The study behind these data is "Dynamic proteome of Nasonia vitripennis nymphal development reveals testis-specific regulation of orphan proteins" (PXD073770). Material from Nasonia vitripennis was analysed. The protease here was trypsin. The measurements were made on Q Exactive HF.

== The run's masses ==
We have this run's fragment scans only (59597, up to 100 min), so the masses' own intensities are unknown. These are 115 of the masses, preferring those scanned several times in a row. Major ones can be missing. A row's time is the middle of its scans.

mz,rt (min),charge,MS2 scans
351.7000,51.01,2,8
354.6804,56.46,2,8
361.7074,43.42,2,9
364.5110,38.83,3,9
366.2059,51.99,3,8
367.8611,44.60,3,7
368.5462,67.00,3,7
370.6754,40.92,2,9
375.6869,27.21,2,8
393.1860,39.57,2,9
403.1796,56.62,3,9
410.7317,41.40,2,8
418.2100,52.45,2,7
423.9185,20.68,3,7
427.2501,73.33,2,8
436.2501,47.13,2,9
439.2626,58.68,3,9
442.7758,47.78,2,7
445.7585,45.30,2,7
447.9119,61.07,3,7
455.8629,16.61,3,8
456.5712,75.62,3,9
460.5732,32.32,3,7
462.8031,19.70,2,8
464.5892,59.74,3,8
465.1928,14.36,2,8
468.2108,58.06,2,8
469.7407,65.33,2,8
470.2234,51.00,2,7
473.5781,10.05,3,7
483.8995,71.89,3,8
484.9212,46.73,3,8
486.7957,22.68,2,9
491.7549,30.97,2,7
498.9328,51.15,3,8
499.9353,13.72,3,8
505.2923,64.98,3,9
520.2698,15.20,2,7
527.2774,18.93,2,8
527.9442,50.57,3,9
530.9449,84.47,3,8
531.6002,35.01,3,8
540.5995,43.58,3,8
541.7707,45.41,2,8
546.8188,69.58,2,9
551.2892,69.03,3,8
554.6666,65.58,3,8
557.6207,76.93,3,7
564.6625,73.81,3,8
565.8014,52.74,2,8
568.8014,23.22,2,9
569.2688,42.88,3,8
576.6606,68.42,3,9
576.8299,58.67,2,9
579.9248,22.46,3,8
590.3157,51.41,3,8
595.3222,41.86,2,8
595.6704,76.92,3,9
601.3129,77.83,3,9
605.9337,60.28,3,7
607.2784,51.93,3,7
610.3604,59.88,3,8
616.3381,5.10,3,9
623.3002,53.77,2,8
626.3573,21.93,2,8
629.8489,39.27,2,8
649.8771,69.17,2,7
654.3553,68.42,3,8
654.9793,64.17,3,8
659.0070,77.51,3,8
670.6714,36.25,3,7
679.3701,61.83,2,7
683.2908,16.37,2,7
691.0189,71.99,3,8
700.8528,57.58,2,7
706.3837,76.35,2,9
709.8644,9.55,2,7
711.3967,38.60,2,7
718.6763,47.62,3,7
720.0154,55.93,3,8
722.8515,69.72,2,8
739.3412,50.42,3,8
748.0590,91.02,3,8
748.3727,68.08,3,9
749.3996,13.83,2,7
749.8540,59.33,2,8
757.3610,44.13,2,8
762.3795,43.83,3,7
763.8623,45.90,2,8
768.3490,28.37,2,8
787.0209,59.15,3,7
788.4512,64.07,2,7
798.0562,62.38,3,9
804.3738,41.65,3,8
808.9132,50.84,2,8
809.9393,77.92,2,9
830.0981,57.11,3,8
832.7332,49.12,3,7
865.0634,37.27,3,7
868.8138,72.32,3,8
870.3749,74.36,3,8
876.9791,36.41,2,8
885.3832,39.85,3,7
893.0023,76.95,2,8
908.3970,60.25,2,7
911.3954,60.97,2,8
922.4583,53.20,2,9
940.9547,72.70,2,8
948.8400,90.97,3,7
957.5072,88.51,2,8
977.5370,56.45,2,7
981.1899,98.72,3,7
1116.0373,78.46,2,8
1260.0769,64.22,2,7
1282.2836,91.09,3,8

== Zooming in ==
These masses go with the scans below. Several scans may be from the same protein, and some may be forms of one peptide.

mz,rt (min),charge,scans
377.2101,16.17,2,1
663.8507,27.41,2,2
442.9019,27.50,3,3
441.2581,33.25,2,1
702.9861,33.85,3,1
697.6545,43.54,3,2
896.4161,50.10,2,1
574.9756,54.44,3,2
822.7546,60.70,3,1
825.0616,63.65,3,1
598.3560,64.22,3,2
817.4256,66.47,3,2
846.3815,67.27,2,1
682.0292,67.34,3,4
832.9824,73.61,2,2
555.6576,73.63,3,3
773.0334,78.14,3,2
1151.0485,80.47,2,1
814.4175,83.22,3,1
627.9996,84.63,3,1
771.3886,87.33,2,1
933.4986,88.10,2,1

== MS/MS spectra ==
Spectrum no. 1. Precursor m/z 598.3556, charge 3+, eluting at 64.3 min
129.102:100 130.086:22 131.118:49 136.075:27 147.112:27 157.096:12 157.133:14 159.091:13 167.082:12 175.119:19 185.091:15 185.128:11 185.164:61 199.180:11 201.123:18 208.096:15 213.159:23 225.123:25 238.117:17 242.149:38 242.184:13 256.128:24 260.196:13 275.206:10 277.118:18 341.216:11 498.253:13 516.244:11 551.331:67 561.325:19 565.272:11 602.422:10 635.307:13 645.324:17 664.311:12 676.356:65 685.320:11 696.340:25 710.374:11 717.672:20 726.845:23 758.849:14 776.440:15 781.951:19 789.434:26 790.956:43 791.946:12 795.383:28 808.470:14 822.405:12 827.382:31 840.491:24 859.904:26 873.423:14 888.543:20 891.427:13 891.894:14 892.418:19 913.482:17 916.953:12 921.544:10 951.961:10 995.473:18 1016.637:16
Putative peptide: no peptide assigned

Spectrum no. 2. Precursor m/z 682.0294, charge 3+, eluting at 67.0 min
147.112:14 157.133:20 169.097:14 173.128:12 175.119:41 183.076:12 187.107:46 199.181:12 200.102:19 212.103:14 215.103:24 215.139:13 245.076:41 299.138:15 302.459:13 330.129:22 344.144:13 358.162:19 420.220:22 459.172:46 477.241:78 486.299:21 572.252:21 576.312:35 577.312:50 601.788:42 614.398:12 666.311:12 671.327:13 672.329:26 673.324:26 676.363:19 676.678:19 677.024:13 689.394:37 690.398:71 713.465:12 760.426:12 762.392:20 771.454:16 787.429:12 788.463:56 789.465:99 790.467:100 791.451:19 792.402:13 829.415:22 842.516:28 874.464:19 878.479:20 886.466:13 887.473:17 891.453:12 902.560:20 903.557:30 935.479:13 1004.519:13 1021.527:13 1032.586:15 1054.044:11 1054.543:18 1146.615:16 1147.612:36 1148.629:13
Putative peptide: RREPWTFNDEVINIVR (0.90)
Ion assignments: 175.119 is y(1), 614.398 is y(5), 713.465 is y(6), 842.516 is y(7), 601.788 is b(9)²⁺, 666.311 is b(10)²⁺, 829.415 is b(13)²⁺, 935.479 is b(15)²⁺, 1054.543 is y(9)-NH3

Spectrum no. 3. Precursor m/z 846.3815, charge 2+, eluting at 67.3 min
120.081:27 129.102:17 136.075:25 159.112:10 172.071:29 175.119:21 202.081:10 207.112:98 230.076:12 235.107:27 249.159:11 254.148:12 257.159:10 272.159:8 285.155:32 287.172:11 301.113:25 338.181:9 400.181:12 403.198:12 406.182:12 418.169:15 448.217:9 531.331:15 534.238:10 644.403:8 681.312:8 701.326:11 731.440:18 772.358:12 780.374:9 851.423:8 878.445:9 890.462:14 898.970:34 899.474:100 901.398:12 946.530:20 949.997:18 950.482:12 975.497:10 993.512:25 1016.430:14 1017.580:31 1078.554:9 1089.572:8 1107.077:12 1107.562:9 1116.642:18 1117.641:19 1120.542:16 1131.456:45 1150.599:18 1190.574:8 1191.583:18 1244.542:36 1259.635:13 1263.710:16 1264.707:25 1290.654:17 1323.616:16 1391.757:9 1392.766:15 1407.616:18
Putative peptide: GNLYIDDEASFEYR (0.99)
Ion assignments: 175.119 is y(1), 338.181 is y(2), 701.326 is y(5), 772.358 is y(6), 901.398 is y(7), 1016.430 is y(8), 1131.456 is y(9), 1244.542 is y(10), 1407.616 is y(11), 172.071 is b(2), 285.155 is b(3), 448.217 is b(4), 257.159 is a(3), 120.081 is immonium F, 136.075 is immonium Y
Probable co-eluting peptide: SFSGGLSTPGGGHQFVASQSITAALR, 3+, precursor 845.10. Ions: 235.107 is b(2), 644.403 is y(6), 731.440 is y(7), 946.530 is y(9), 1116.642 is y(11), 1263.710 is y(12), 1391.757 is y(13)

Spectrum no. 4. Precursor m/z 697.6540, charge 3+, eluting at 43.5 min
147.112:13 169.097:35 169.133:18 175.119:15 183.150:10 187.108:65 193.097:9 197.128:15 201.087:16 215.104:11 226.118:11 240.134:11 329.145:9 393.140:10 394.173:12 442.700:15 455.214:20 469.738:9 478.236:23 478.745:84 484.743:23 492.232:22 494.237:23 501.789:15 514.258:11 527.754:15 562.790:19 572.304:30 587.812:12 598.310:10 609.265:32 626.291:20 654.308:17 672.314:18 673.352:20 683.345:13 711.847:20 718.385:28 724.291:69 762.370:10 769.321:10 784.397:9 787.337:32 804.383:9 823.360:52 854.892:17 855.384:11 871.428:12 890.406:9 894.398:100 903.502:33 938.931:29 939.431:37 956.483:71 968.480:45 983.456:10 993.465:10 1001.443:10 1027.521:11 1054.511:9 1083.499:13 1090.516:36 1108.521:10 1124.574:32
Putative peptide: DVPATNC[+57.0215]KDPVAVDDMTSR (0.99)
Ion assignments: 175.119 is y(1), 494.237 is y(4), 609.265 is y(5), 724.291 is y(6), 823.360 is y(7), 894.398 is y(8), 993.465 is y(9), 1090.516 is y(10), 854.892 is y(15)²⁺, 890.406 is y(16)²⁺, 938.931 is y(17)²⁺, 215.104 is b(2), 1001.443 is b(9), 626.291 is b(12)-NH3²⁺, 187.108 is a(2), 672.314 is int PATNC[+57.0215]K, 939.431 is y(17)²⁺ iso1

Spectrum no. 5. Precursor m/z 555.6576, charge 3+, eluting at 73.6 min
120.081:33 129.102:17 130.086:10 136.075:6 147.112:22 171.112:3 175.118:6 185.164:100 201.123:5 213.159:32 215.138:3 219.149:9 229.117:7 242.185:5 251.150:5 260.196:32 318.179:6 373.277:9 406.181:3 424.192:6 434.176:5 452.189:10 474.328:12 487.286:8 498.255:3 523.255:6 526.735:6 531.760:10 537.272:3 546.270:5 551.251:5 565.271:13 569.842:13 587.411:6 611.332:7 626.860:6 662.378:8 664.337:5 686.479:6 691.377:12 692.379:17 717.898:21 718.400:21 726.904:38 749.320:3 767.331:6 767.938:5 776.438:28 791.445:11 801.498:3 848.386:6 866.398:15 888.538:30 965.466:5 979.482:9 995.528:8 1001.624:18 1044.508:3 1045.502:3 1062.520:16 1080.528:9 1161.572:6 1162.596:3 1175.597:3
Putative peptide: IVEANHLSDVITILK (0.99)
Ion assignments: 147.112 is y(1), 260.196 is y(2), 373.277 is y(3), 474.328 is y(4), 587.411 is y(5), 686.479 is y(6), 801.498 is y(7), 888.538 is y(8), 1001.624 is y(9), 569.842 is y(10)²⁺, 626.860 is y(11)²⁺, 662.378 is y(12)²⁺, 726.904 is y(13)²⁺, 776.438 is y(14)²⁺, 213.159 is b(2), 664.337 is b(6), 979.482 is b(9), 129.102 is y(1)-H2O, 130.086 is y(1)-NH3, 242.185 is y(2)-H2O, 717.898 is y(13)-H2O²⁺, 185.164 is a(2), 201.123 is int LS, 215.138 is int IT, 229.117 is int VE, 251.150 is int HL, 452.189 is int EANH, 718.400 is y(13)-H2O²⁺ iso1

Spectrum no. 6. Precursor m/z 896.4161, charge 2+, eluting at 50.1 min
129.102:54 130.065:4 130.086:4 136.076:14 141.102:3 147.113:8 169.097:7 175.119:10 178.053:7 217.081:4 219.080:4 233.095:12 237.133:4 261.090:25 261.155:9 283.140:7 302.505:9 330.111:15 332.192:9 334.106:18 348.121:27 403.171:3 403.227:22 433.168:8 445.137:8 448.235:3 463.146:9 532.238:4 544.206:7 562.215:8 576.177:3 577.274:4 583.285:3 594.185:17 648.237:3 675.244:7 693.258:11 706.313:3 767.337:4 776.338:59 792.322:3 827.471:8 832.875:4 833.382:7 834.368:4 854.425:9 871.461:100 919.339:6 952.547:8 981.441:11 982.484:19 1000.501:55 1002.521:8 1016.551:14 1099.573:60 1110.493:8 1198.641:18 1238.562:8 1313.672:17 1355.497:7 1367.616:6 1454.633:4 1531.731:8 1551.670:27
Putative peptide: MESMDVVEPANSVAANK (0.99)
Ion assignments: 147.113 is y(1), 261.155 is y(2), 332.192 is y(3), 403.227 is y(4), 871.461 is y(9), 1000.501 is y(10), 1099.573 is y(11), 1198.641 is y(12), 1313.672 is y(13), 1531.731 is y(15), 261.090 is b(2), 348.121 is b(3), 594.185 is b(5), 693.258 is b(6), 792.322 is b(7), 129.102 is y(1)-H2O, 130.086 is y(1)-NH3, 854.425 is y(9)-NH3, 982.484 is y(10)-H2O, 330.111 is b(3)-H2O, 576.177 is b(5)-H2O, 675.244 is b(6)-H2O, 233.095 is a(2), 141.102 is int PA-CO, 169.097 is int PA, 217.081 is int ES, 219.080 is int SM, 283.140 is int PAN, 334.106 is int SMD, 463.146 is int ESMD
Probable co-eluting peptide: KIPSEQEFQEEIC[+57.0215]R, 2+, precursor 896.93. Ions: 175.119 is y(1), 448.235 is y(3), 577.274 is y(4), 706.313 is y(5), 981.441 is y(7), 1110.493 is y(8), 1551.670 is y(12)

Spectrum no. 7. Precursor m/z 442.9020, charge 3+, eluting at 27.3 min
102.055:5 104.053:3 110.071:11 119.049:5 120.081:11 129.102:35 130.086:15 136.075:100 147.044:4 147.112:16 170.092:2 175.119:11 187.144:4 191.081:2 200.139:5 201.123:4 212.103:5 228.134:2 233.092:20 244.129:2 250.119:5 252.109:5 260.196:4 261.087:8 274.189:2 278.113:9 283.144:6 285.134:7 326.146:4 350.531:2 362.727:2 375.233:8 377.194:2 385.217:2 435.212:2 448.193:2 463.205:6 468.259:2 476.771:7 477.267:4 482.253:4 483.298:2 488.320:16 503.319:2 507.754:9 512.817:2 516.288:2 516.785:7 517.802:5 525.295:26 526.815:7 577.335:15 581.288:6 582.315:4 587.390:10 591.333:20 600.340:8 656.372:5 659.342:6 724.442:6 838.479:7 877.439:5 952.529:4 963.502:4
Putative peptide: YNPNNHVLTVR (0.99)
Ion assignments: 175.119 is y(1), 274.189 is y(2), 375.233 is y(3), 488.320 is y(4), 587.390 is y(5), 724.442 is y(6), 362.727 is y(6)²⁺, 838.479 is y(7), 952.529 is y(8), 476.771 is y(8)²⁺, 525.295 is y(9)²⁺, 350.531 is y(9)³⁺, 582.315 is y(10)²⁺, 278.113 is b(2), 468.259 is y(8)-NH3²⁺, 516.288 is y(9)-H2O²⁺, 516.785 is y(9)-NH3²⁺, 261.087 is b(2)-NH3, 250.119 is a(2), 201.123 is int TV, 212.103 is int NP, 252.109 is int NH, 326.146 is int NPN, 463.205 is int PNNH, 110.071 is immonium H, 136.075 is immonium Y

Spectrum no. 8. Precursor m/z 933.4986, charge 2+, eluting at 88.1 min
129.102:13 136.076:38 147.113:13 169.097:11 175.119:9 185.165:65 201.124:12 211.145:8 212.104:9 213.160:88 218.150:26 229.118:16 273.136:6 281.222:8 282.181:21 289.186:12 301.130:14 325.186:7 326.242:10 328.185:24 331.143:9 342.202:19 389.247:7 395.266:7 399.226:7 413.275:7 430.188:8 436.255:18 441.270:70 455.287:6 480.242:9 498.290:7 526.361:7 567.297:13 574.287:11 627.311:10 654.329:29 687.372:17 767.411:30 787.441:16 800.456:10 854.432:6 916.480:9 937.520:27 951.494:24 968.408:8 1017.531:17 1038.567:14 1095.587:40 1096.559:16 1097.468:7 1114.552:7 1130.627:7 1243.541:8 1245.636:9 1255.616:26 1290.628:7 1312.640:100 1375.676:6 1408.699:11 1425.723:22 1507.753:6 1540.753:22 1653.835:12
Putative peptide: IVLDIGC[+57.0215]GTGILSMFAAK (0.99)
Ion assignments: 147.113 is y(1), 218.150 is y(2), 289.186 is y(3), 436.255 is y(4), 567.297 is y(5), 654.329 is y(6), 767.411 is y(7), 937.520 is y(9), 1038.567 is y(10), 1095.587 is y(11), 1255.616 is y(12), 1312.640 is y(13), 1425.723 is y(14), 1540.753 is y(15), 1653.835 is y(16), 213.160 is b(2), 326.242 is b(3), 441.270 is b(4), 129.102 is y(1)-H2O, 201.124 is y(2)-NH3, 1408.699 is y(14)-NH3, 185.165 is a(2), 413.275 is a(4), 229.118 is int LD, 328.185 is int VLD, 331.143 is int IGC[+57.0215], 342.202 is int LDI, 399.226 is int LDIG

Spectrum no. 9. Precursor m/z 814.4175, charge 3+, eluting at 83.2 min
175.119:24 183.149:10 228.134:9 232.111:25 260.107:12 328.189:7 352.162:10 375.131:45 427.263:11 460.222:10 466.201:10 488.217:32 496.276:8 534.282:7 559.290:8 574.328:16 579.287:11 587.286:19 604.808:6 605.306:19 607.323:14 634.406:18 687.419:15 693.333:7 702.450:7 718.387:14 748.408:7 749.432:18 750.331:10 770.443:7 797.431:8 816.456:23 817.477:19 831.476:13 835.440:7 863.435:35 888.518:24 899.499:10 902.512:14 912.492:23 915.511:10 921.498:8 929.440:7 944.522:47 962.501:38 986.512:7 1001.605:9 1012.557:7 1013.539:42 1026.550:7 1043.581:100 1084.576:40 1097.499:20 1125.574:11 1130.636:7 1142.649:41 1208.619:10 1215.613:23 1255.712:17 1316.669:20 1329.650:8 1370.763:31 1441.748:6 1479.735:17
Putative peptide: DVHNINGLVYTMATYDALFKR (0.99)
Ion assignments: 175.119 is y(1), 634.406 is y(5), 749.432 is y(6), 912.492 is y(7), 1013.539 is y(8), 1084.576 is y(9), 1215.613 is y(10), 1316.669 is y(11), 1479.735 is y(12), 352.162 is b(3), 466.201 is b(4), 579.287 is b(5), 693.333 is b(6), 863.435 is b(8), 962.501 is b(9), 1125.574 is b(10), 534.282 is y(9)-NH3²⁺, 1208.619 is b(11)-H2O, 604.808 is b(11)-H2O²⁺, 605.306 is b(11)-NH3²⁺, 835.440 is a(8)

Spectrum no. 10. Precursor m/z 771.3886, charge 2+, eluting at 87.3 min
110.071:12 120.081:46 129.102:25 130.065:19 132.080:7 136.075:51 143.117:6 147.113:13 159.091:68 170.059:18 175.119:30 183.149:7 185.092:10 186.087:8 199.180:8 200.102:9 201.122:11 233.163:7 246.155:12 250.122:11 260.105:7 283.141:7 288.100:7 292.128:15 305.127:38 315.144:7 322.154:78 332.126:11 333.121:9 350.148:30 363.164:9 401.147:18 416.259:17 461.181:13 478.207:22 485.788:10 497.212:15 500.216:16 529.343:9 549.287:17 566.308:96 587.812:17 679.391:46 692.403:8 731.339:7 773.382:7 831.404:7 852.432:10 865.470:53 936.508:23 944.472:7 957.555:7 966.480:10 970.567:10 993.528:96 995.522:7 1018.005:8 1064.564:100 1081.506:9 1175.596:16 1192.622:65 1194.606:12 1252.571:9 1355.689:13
Putative peptide: WYQAGAWLPFFR (0.99)
Ion assignments: 175.119 is y(1), 566.308 is y(4), 679.391 is y(5), 865.470 is y(6), 936.508 is y(7), 993.528 is y(8), 1064.564 is y(9), 1192.622 is y(10), 1355.689 is y(11), 350.148 is b(2), 478.207 is b(3), 1175.596 is y(10)-NH3, 461.181 is b(3)-NH3, 322.154 is a(2), 200.102 is int QA, 292.128 is int YQ, 315.144 is int GAW, 363.164 is int YQA, 120.081 is immonium F, 136.075 is immonium Y, 159.091 is immonium W

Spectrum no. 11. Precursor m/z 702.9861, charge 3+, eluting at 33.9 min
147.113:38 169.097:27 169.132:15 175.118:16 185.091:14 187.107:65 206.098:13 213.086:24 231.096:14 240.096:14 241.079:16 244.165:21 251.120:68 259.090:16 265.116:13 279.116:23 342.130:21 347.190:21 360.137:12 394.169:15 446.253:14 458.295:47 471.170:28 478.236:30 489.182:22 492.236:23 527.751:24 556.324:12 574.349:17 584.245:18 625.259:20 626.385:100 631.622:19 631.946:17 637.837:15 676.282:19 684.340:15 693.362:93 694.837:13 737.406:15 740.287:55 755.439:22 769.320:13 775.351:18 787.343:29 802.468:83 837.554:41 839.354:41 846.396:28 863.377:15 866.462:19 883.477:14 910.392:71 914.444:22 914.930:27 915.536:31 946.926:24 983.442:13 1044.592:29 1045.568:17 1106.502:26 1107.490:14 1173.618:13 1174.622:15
Relative to scan 4, this peptide measures about 16.00 Da heavier. The peaks in common include scan 4's y(1). Shifted by that mass: scan 4's y(5) to 625.259, y(6) to 740.287, y(7) to 839.354, y(8) to 910.392, y(10) to 1106.502.
Putative peptide: DVPATNC[+57.0215]KDPVAVDDM[+15.9949]TSR (0.90)
Ion assignments: 175.118 is y(1), 625.259 is y(5), 740.287 is y(6), 839.354 is y(7), 910.392 is y(8), 1106.502 is y(10), 946.926 is y(17)²⁺, 631.622 is y(17)³⁺, 684.340 is b(13)²⁺, 775.351 is y(7)-CH4SO, 846.396 is y(8)-CH4SO, 914.930 is y(17)-CH4SO²⁺, 187.107 is a(2)

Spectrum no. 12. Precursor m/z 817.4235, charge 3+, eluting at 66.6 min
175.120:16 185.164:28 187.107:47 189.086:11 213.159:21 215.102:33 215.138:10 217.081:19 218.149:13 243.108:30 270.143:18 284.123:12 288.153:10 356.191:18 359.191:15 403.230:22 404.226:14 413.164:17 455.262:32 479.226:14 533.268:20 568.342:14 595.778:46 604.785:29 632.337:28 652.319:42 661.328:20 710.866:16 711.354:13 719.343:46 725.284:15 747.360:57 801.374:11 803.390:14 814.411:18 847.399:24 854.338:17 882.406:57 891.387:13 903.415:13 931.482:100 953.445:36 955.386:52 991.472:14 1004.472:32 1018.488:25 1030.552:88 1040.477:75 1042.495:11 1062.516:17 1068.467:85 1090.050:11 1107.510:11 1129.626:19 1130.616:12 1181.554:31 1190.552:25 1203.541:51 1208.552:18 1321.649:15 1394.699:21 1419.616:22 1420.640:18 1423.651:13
Putative peptide: STVAMKNDPYTLVVIADTQGQAK (0.99)
Ion assignments: 218.149 is y(2), 403.230 is y(4), 632.337 is y(6), 747.360 is y(7), 931.482 is y(9), 1030.552 is y(10), 1129.626 is y(11), 189.086 is b(2), 288.153 is b(3), 359.191 is b(4), 847.399 is b(8), 1107.510 is b(10), 1208.552 is b(11), 604.785 is b(11)²⁺, 1321.649 is b(12), 661.328 is b(12)²⁺, 710.866 is b(13)²⁺, 801.374 is y(8)-NH3, 270.143 is b(3)-H2O, 1190.552 is b(11)-H2O, 595.778 is b(11)-H2O²⁺, 652.319 is b(12)-H2O²⁺
Probable co-eluting peptide: VINQILTEMDGM[+15.9949]GAK, 2+, precursor 818.41. Ions: 213.159 is b(2), 455.262 is b(4), 479.226 is y(5), 568.342 is b(5), 854.338 is y(8), 955.386 is y(9), 1068.467 is y(10), 1181.554 is y(11), 1423.651 is y(13)

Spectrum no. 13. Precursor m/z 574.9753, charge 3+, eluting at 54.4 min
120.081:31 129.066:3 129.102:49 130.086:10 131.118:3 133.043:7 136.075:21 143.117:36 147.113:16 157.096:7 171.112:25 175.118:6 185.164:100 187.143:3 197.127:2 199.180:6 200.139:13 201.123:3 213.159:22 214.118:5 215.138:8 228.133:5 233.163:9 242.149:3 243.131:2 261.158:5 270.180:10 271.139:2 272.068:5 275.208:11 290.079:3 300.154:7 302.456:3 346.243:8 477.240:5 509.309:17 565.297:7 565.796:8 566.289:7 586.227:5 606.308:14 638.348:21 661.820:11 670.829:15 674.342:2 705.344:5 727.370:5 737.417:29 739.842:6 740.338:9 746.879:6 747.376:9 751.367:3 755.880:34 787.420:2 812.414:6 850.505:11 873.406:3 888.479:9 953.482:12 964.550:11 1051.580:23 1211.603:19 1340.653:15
Putative peptide: VIGIEC[+57.0215]SNIVEYAKK (0.99)
Ion assignments: 147.113 is y(1), 275.208 is y(2), 346.243 is y(3), 509.309 is y(4), 638.348 is y(5), 737.417 is y(6), 850.505 is y(7), 964.550 is y(8), 1051.580 is y(9), 1211.603 is y(10), 606.308 is y(10)²⁺, 1340.653 is y(11), 670.829 is y(11)²⁺, 727.370 is y(12)²⁺, 755.880 is y(13)²⁺, 812.414 is y(14)²⁺, 213.159 is b(2), 270.180 is b(3), 873.406 is b(8), 129.102 is y(1)-H2O, 130.086 is y(1)-NH3, 661.820 is y(11)-H2O²⁺, 746.879 is y(13)-H2O²⁺, 747.376 is y(13)-NH3²⁺, 185.164 is a(2), 143.117 is int IG-CO, 171.112 is int IG, 200.139 is int AK, 215.138 is int IE-CO, 228.133 is int NI, 243.131 is int IE, 272.068 is int EC[+57.0215]-H2O, 290.079 is int EC[+57.0215], 300.154 is int GIE, 133.043 is immonium C(cam), 136.075 is immonium Y

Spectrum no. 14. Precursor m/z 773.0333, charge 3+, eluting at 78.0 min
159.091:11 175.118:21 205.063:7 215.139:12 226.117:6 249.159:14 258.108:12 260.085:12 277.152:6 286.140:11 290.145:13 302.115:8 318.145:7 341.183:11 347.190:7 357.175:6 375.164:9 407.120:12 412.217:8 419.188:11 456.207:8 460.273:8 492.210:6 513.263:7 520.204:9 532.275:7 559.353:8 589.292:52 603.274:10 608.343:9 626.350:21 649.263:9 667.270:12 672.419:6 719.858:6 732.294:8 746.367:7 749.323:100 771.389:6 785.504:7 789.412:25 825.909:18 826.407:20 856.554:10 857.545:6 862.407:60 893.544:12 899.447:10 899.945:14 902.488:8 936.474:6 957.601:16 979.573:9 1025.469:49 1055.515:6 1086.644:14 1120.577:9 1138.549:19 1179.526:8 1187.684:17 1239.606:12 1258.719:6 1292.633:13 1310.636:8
Putative peptide: SDGM[+15.9949]LFPDKATLYIC[+57.0215]GIEDR (0.99)
Ion assignments: 175.118 is y(1), 290.145 is y(2), 419.188 is y(3), 532.275 is y(4), 589.292 is y(5), 749.323 is y(6), 375.164 is y(6)²⁺, 862.407 is y(7), 1025.469 is y(8), 1138.549 is y(9), 1239.606 is y(10), 1310.636 is y(11), 719.858 is y(12)²⁺, 825.909 is y(14)²⁺, 899.447 is y(15)²⁺, 260.085 is b(3), 407.120 is b(4), 520.204 is b(5), 667.270 is b(6), 1179.526 is b(11), 1292.633 is b(12), 286.140 is y(5)-H2O²⁺, 732.294 is y(6)-NH3, 456.207 is b(5)-CH4SO, 603.274 is b(6)-CH4SO, 649.263 is b(6)-H2O, 492.210 is a(5), 205.063 is int GM[+15.9949], 215.139 is int TL, 249.159 is int LY-CO, 277.152 is int LY, 318.145 is int GM[+15.9949]L, 341.183 is int PDK, 412.217 is int PDKA, 513.263 is int PDKAT, 626.350 is int PDKATL, 826.407 is y(14)²⁺ iso1, 899.945 is y(15)²⁺ iso1

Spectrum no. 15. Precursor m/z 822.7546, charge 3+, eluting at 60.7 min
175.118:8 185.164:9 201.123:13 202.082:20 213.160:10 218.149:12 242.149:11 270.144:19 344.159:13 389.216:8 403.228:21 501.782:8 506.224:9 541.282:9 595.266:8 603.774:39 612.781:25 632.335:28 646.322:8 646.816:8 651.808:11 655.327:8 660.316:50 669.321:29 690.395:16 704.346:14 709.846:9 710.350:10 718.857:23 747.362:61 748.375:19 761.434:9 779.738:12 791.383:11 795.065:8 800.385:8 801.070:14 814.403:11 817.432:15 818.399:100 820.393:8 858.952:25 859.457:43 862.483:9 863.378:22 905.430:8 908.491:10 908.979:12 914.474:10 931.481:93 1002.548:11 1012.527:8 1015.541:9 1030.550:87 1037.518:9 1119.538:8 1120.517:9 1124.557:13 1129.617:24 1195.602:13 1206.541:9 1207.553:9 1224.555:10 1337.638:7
Against scan 12, the neutral mass is about 15.99 Da heavier. Recurring here: that scan's y(2), y(4), y(6), y(7), y(9), y(10) and y(11). Moved by the same mass, divided by the ion's charge: that scan's b(11) to 1224.555, b(11)²⁺ to 612.781, b(12) to 1337.638, b(12)²⁺ to 669.321, b(13)²⁺ to 718.857.
Putative peptide: STVAM[+15.9949]KNDPYTLVVIADTQGQAK (0.99)
Ion assignments: 218.149 is y(2), 403.228 is y(4), 632.335 is y(6), 747.362 is y(7), 818.399 is y(8), 931.481 is y(9), 1030.550 is y(10), 1129.617 is y(11), 506.224 is b(5), 1224.555 is b(11), 612.781 is b(11)²⁺, 1337.638 is b(12), 669.321 is b(12)²⁺, 718.857 is b(13)²⁺, 201.123 is y(2)-NH3, 800.385 is y(8)-H2O, 270.144 is b(3)-H2O, 1206.541 is b(11)-H2O, 603.774 is b(11)-H2O²⁺, 660.316 is b(12)-H2O²⁺, 709.846 is b(13)-H2O²⁺, 710.350 is b(13)-NH3²⁺, 185.164 is int LV-CO, 213.160 is int LV, 1207.553 is b(11)-H2O iso1

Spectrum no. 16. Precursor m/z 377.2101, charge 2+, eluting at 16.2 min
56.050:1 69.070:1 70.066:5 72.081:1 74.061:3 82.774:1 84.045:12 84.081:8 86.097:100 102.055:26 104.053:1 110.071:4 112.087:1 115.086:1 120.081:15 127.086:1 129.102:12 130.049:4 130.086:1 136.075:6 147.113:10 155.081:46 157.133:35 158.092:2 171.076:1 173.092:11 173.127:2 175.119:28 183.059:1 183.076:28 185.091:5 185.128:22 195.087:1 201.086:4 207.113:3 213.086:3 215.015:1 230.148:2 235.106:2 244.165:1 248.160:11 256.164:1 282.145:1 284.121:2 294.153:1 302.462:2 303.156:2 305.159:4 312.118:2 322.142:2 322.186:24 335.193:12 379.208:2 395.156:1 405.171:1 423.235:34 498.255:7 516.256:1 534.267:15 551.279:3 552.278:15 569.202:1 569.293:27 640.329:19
Putative peptide: LAAYSTK (0.99)
Ion assignments: 147.113 is y(1), 248.160 is y(2), 335.193 is y(3), 498.255 is y(4), 569.293 is y(5), 640.329 is y(6), 185.128 is b(2), 256.164 is b(3), 129.102 is y(1)-H2O, 130.086 is y(1)-NH3, 230.148 is y(2)-H2O, 551.279 is y(5)-H2O, 157.133 is a(2), 207.113 is int AY-CO, 235.106 is int AY, 322.142 is int AYS, 74.061 is immonium T, 84.081 is immonium K-NH3, 86.097 is immonium L/I, 136.075 is immonium Y

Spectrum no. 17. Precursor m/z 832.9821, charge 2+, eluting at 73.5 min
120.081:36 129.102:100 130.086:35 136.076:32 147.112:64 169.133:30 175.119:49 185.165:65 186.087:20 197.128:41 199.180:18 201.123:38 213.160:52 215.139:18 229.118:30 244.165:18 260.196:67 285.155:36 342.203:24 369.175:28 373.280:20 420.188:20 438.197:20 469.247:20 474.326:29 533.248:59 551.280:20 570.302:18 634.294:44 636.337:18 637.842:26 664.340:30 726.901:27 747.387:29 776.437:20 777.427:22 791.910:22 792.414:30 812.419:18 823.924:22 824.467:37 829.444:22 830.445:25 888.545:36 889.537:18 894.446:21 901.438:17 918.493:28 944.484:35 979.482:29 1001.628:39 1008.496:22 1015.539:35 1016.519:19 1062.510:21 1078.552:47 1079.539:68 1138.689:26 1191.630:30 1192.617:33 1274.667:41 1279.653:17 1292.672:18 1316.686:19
Same neutral mass as scan 5, in a different charge state and at about the same time. Shared peaks include that scan's y(1), y(2), y(3), y(4), y(8), y(9), y(13)²⁺ and y(14)²⁺.
Putative peptide: IVEANHLSDVITILK (0.99)
Ion assignments: 147.112 is y(1), 260.196 is y(2), 373.280 is y(3), 474.326 is y(4), 888.545 is y(8), 1001.628 is y(9), 1138.689 is y(10), 726.901 is y(13)²⁺, 776.437 is y(14)²⁺, 213.160 is b(2), 342.203 is b(3), 664.340 is b(6), 777.427 is b(7), 979.482 is b(9), 1078.552 is b(10), 1191.630 is b(11), 1292.672 is b(12), 129.102 is y(1)-H2O, 130.086 is y(1)-NH3, 1274.667 is b(12)-H2O, 637.842 is b(12)-H2O²⁺, 185.165 is a(2), 824.467 is precursor-NH3²⁺
Probable co-eluting peptide: QGVTSLANFITPNM[+15.9949]R, 2+, precursor 832.93. Ions: 175.119 is y(1), 186.087 is b(2), 285.155 is b(3), 533.248 is y(4), 634.294 is y(5), 894.446 is y(7), 1008.496 is y(8), 1192.617 is y(10)

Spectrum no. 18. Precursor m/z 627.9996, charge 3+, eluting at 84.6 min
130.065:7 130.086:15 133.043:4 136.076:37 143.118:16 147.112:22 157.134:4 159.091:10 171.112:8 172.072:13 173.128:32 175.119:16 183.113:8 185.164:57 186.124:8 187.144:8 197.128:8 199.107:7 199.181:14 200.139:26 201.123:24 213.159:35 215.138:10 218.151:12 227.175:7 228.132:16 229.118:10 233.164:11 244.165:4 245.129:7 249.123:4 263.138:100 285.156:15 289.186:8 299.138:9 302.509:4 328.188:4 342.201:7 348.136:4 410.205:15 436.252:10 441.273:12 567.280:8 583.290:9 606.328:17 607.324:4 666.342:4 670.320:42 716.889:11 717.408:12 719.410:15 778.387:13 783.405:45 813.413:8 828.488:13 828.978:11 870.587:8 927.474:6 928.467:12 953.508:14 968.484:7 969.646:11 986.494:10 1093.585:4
Compared with scan 8, this peptide measures about 15.99 Da heavier. Recurring here: scan 8's b(2), b(4), y(1), y(2), y(3) and y(4). Moved by the same mass: that scan's y(5) to 583.290, y(6) to 670.320, y(7) to 783.405, y(9) to 953.508.
Putative peptide: IVLDIGC[+57.0215]GTGILSM[+15.9949]FAAK (0.99)
Ion assignments: 147.112 is y(1), 218.151 is y(2), 289.186 is y(3), 436.252 is y(4), 583.290 is y(5), 670.320 is y(6), 783.405 is y(7), 953.508 is y(9), 213.159 is b(2), 441.273 is b(4), 986.494 is b(10), 130.086 is y(1)-NH3, 200.139 is y(2)-H2O, 201.123 is y(2)-NH3, 719.410 is y(7)-CH4SO, 968.484 is b(10)-H2O, 185.164 is a(2), 328.188 is int VLD, 342.201 is int LDI, 133.043 is immonium C(cam)

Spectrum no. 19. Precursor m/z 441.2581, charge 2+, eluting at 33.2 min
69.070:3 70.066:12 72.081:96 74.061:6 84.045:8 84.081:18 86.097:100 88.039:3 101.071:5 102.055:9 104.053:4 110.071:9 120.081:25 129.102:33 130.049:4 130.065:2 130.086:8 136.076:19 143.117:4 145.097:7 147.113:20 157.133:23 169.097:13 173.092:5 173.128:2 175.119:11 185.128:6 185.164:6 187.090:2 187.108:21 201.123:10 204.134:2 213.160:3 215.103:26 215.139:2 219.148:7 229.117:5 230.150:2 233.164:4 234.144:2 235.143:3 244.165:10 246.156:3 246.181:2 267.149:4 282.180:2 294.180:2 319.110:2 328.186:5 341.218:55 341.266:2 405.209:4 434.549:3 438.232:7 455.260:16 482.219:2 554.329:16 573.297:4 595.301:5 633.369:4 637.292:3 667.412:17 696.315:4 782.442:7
Putative peptide: VDIVNPPK (0.99)
Ion assignments: 147.113 is y(1), 244.165 is y(2), 341.218 is y(3), 455.260 is y(4), 554.329 is y(5), 667.412 is y(6), 782.442 is y(7), 215.103 is b(2), 328.186 is b(3), 129.102 is y(1)-H2O, 130.086 is y(1)-NH3, 438.232 is y(4)-NH3, 187.108 is a(2), 185.164 is int IV-CO, 201.123 is int DI-CO, 213.160 is int IV, 229.117 is int DI, 70.066 is immonium P, 72.081 is immonium V, 84.081 is immonium K-NH3, 86.097 is immonium L/I, 88.039 is immonium D

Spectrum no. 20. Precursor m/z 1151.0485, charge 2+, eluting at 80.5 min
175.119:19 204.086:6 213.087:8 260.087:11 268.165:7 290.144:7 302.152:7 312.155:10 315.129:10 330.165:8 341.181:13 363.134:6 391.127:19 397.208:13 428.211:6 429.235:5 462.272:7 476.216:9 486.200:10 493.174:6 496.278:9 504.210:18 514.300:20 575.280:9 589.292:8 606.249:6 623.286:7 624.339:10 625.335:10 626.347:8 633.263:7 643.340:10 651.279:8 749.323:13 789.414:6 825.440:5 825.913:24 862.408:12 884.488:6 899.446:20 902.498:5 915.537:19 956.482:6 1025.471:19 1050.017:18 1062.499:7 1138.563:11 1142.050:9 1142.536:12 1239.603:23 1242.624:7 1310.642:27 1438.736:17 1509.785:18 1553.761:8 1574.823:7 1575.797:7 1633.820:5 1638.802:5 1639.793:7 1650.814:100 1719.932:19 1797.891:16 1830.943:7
Compared with scan 14, this peptide measures about 16.00 Da lighter. Recurring here: that scan's y(6), y(7), y(8), y(9), y(10), y(11), y(14)²⁺ and y(15)²⁺. Moved by the same mass: that scan's b(4) to 391.127, b(5) to 504.210, b(6) to 651.279.
Putative peptide: SDGMLFPDKATLYIC[+57.0215]GIEDR (0.99)
Ion assignments: 175.119 is y(1), 290.144 is y(2), 589.292 is y(5), 749.323 is y(6), 862.408 is y(7), 1025.471 is y(8), 1138.563 is y(9), 1239.603 is y(10), 1310.642 is y(11), 1438.736 is y(12), 1553.761 is y(13), 1650.814 is y(14), 825.913 is y(14)²⁺, 1797.891 is y(15), 899.446 is y(15)²⁺, 1050.017 is y(18)²⁺, 260.087 is b(3), 391.127 is b(4), 504.210 is b(5), 651.279 is b(6), 1062.499 is b(10), 486.200 is b(5)-H2O, 633.263 is b(6)-H2O, 363.134 is a(4), 476.216 is a(5), 623.286 is a(6), 1142.050 is precursor-H2O²⁺, 1142.536 is precursor-NH3²⁺, 213.087 is int PD, 302.152 is int GML, 341.181 is int PDK, 626.347 is int PDKATL

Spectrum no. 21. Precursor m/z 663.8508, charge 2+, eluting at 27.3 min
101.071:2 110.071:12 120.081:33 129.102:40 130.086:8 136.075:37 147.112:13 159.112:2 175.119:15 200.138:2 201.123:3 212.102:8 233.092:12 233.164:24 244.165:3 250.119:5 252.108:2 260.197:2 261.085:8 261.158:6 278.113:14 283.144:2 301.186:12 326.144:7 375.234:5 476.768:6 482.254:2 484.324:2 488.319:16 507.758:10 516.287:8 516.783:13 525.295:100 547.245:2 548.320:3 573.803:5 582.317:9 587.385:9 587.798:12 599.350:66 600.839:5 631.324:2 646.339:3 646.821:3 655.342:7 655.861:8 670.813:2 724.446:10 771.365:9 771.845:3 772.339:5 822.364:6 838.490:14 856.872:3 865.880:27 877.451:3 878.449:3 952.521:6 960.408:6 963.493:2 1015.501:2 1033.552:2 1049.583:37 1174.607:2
Same neutral mass as scan 7, at another charge and at about the same time. Recurring here: scan 7's y(3), y(4), y(5), y(6), y(7), y(8)²⁺, y(9)²⁺ and y(10)²⁺.
Putative peptide: YNPNNHVLTVR (0.99)
Ion assignments: 175.119 is y(1), 375.234 is y(3), 488.319 is y(4), 587.385 is y(5), 724.446 is y(6), 838.490 is y(7), 476.768 is y(8)²⁺, 1049.583 is y(9), 525.295 is y(9)²⁺, 582.317 is y(10)²⁺, 278.113 is b(2), 516.287 is y(9)-H2O²⁺, 516.783 is y(9)-NH3²⁺, 573.803 is y(10)-NH3²⁺, 261.085 is b(2)-NH3, 250.119 is a(2), 655.342 is precursor-NH3²⁺, 201.123 is int TV, 212.102 is int NP, 252.108 is int NH, 326.144 is int NPN, 110.071 is immonium H, 136.075 is immonium Y

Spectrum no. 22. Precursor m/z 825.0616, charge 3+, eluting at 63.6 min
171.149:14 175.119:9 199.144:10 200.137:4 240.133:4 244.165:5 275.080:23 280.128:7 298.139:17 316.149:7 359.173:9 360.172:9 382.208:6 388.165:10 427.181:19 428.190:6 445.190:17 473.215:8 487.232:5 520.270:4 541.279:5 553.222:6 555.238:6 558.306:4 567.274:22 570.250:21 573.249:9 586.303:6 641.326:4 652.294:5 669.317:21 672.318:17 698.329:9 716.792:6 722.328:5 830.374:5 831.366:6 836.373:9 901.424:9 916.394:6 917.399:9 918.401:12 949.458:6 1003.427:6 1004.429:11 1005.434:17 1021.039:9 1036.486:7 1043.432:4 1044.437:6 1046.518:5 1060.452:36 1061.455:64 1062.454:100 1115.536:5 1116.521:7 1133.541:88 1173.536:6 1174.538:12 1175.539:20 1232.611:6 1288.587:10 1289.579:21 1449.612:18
Putative peptide: [+42.0106]-ATTEQVPAASNEVPSLNSDNATSK (0.90)
Ion assignments: 520.270 is y(5), 722.328 is y(7), 836.373 is y(8), 949.458 is y(9), 1036.486 is y(10), 1133.541 is y(11), 567.274 is y(11)²⁺, 1232.611 is y(12), 901.424 is y(18)²⁺, 316.149 is b(3), 445.190 is b(4), 573.249 is b(5), 672.318 is b(6), 1115.536 is y(11)-H2O, 1116.521 is y(11)-NH3, 298.139 is b(3)-H2O, 427.181 is b(4)-H2O, 555.238 is b(5)-H2O, 240.133 is int PAA, 570.250 is int PAASNE

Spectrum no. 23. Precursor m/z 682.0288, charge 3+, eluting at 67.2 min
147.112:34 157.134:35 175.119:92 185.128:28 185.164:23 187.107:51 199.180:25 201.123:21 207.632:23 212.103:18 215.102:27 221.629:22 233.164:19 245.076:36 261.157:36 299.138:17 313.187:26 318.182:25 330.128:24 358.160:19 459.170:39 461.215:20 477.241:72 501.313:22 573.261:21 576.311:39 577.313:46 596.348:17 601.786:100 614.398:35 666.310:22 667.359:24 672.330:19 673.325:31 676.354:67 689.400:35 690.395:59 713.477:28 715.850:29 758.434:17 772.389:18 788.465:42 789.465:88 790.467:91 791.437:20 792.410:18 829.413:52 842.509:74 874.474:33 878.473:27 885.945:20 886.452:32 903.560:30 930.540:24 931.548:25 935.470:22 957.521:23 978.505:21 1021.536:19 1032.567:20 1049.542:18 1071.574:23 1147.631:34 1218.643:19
The same precursor as scan 2 and at about the same time. The peaks in common include scan 2's b(9)²⁺, b(10)²⁺, b(13)²⁺, b(15)²⁺, y(1), y(5), y(6) and y(7).
Putative peptide: RREPWTFNDEVINIVR (0.99)
Ion assignments: 175.119 is y(1), 501.313 is y(4), 614.398 is y(5), 713.477 is y(6), 842.509 is y(7), 957.521 is y(8), 1071.574 is y(9), 1218.643 is y(10), 221.629 is b(3)²⁺, 601.786 is b(9)²⁺, 666.310 is b(10)²⁺, 715.850 is b(11)²⁺, 772.389 is b(12)²⁺, 829.413 is b(13)²⁺, 885.945 is b(14)²⁺, 935.470 is b(15)²⁺, 676.354 is precursor-NH3³⁺, 886.452 is b(14)²⁺ iso1

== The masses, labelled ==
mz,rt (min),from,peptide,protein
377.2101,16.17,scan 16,LAAYSTK,Glucosidase II subunit alpha (A0A7M6URH4)
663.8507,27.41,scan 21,YNPNNHVLTVR,Glucosidase II subunit alpha (A0A7M6URH4)
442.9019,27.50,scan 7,YNPNNHVLTVR,Glucosidase II subunit alpha (A0A7M6URH4)
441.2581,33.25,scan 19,VDIVNPPK,Glucosidase II subunit alpha (A0A7M6URH4)
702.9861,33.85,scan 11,DVPATNC[+57.0215]KDPVAVDDM[+15.9949]TSR,type I protein arginine methyltransferase (A0A7M7M1N1)
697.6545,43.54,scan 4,DVPATNC[+57.0215]KDPVAVDDMTSR,type I protein arginine methyltransferase (A0A7M7M1N1)
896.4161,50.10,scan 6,MESMDVVEPANSVAANK,type I protein arginine methyltransferase (A0A7M7M1N1)
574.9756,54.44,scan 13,VIGIEC[+57.0215]SNIVEYAKK,type I protein arginine methyltransferase (A0A7M7M1N1)
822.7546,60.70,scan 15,STVAM[+15.9949]KNDPYTLVVIADTQGQAK,Glucosidase II subunit alpha (A0A7M6URH4)
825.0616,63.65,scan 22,[+42.0106]-ATTEQVPAASNEVPSLNSDNATSK,type I protein arginine methyltransferase (A0A7M7M1N1)
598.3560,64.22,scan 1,unknown,-
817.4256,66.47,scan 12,STVAMKNDPYTLVVIADTQGQAK,Glucosidase II subunit alpha (A0A7M6URH4)
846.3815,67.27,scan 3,GNLYIDDEASFEYR,Glucosidase II subunit alpha (A0A7M6URH4)
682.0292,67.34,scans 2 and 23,RREPWTFNDEVINIVR,Glucosidase II subunit alpha (A0A7M6URH4)
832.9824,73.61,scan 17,IVEANHLSDVITILK,type I protein arginine methyltransferase (A0A7M7M1N1)
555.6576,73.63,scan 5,IVEANHLSDVITILK,type I protein arginine methyltransferase (A0A7M7M1N1)
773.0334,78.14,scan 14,SDGM[+15.9949]LFPDKATLYIC[+57.0215]GIEDR,type I protein arginine methyltransferase (A0A7M7M1N1)
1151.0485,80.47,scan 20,SDGMLFPDKATLYIC[+57.0215]GIEDR,type I protein arginine methyltransferase (A0A7M7M1N1)
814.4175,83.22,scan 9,DVHNINGLVYTMATYDALFKR,Glucosidase II subunit alpha (A0A7M6URH4)
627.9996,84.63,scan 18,IVLDIGC[+57.0215]GTGILSM[+15.9949]FAAK,type I protein arginine methyltransferase (A0A7M7M1N1)
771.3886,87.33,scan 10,WYQAGAWLPFFR,Glucosidase II subunit alpha (A0A7M6URH4)
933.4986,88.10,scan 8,IVLDIGC[+57.0215]GTGILSMFAAK,type I protein arginine methyltransferase (A0A7M7M1N1)

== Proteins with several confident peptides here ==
- Scans 2, 3, 7, 9, 10, 12, 15, 16, 19, 21 and 23: 8 peptides of Glucosidase II subunit alpha (A0A7M6URH4). These scans cover residues 552-572, 645-656, 665-680, 802-838, 862-868, 874-881 and 902-912 of its 928 residues.
- Scans 4, 5, 6, 8, 11, 13, 14, 17, 18, 20 and 22: 7 peptides of type I protein arginine methyltransferase (A0A7M7M1N1). These scans cover residues 2-61, 102-119, 125-154 and 200-219 of its 384 residues.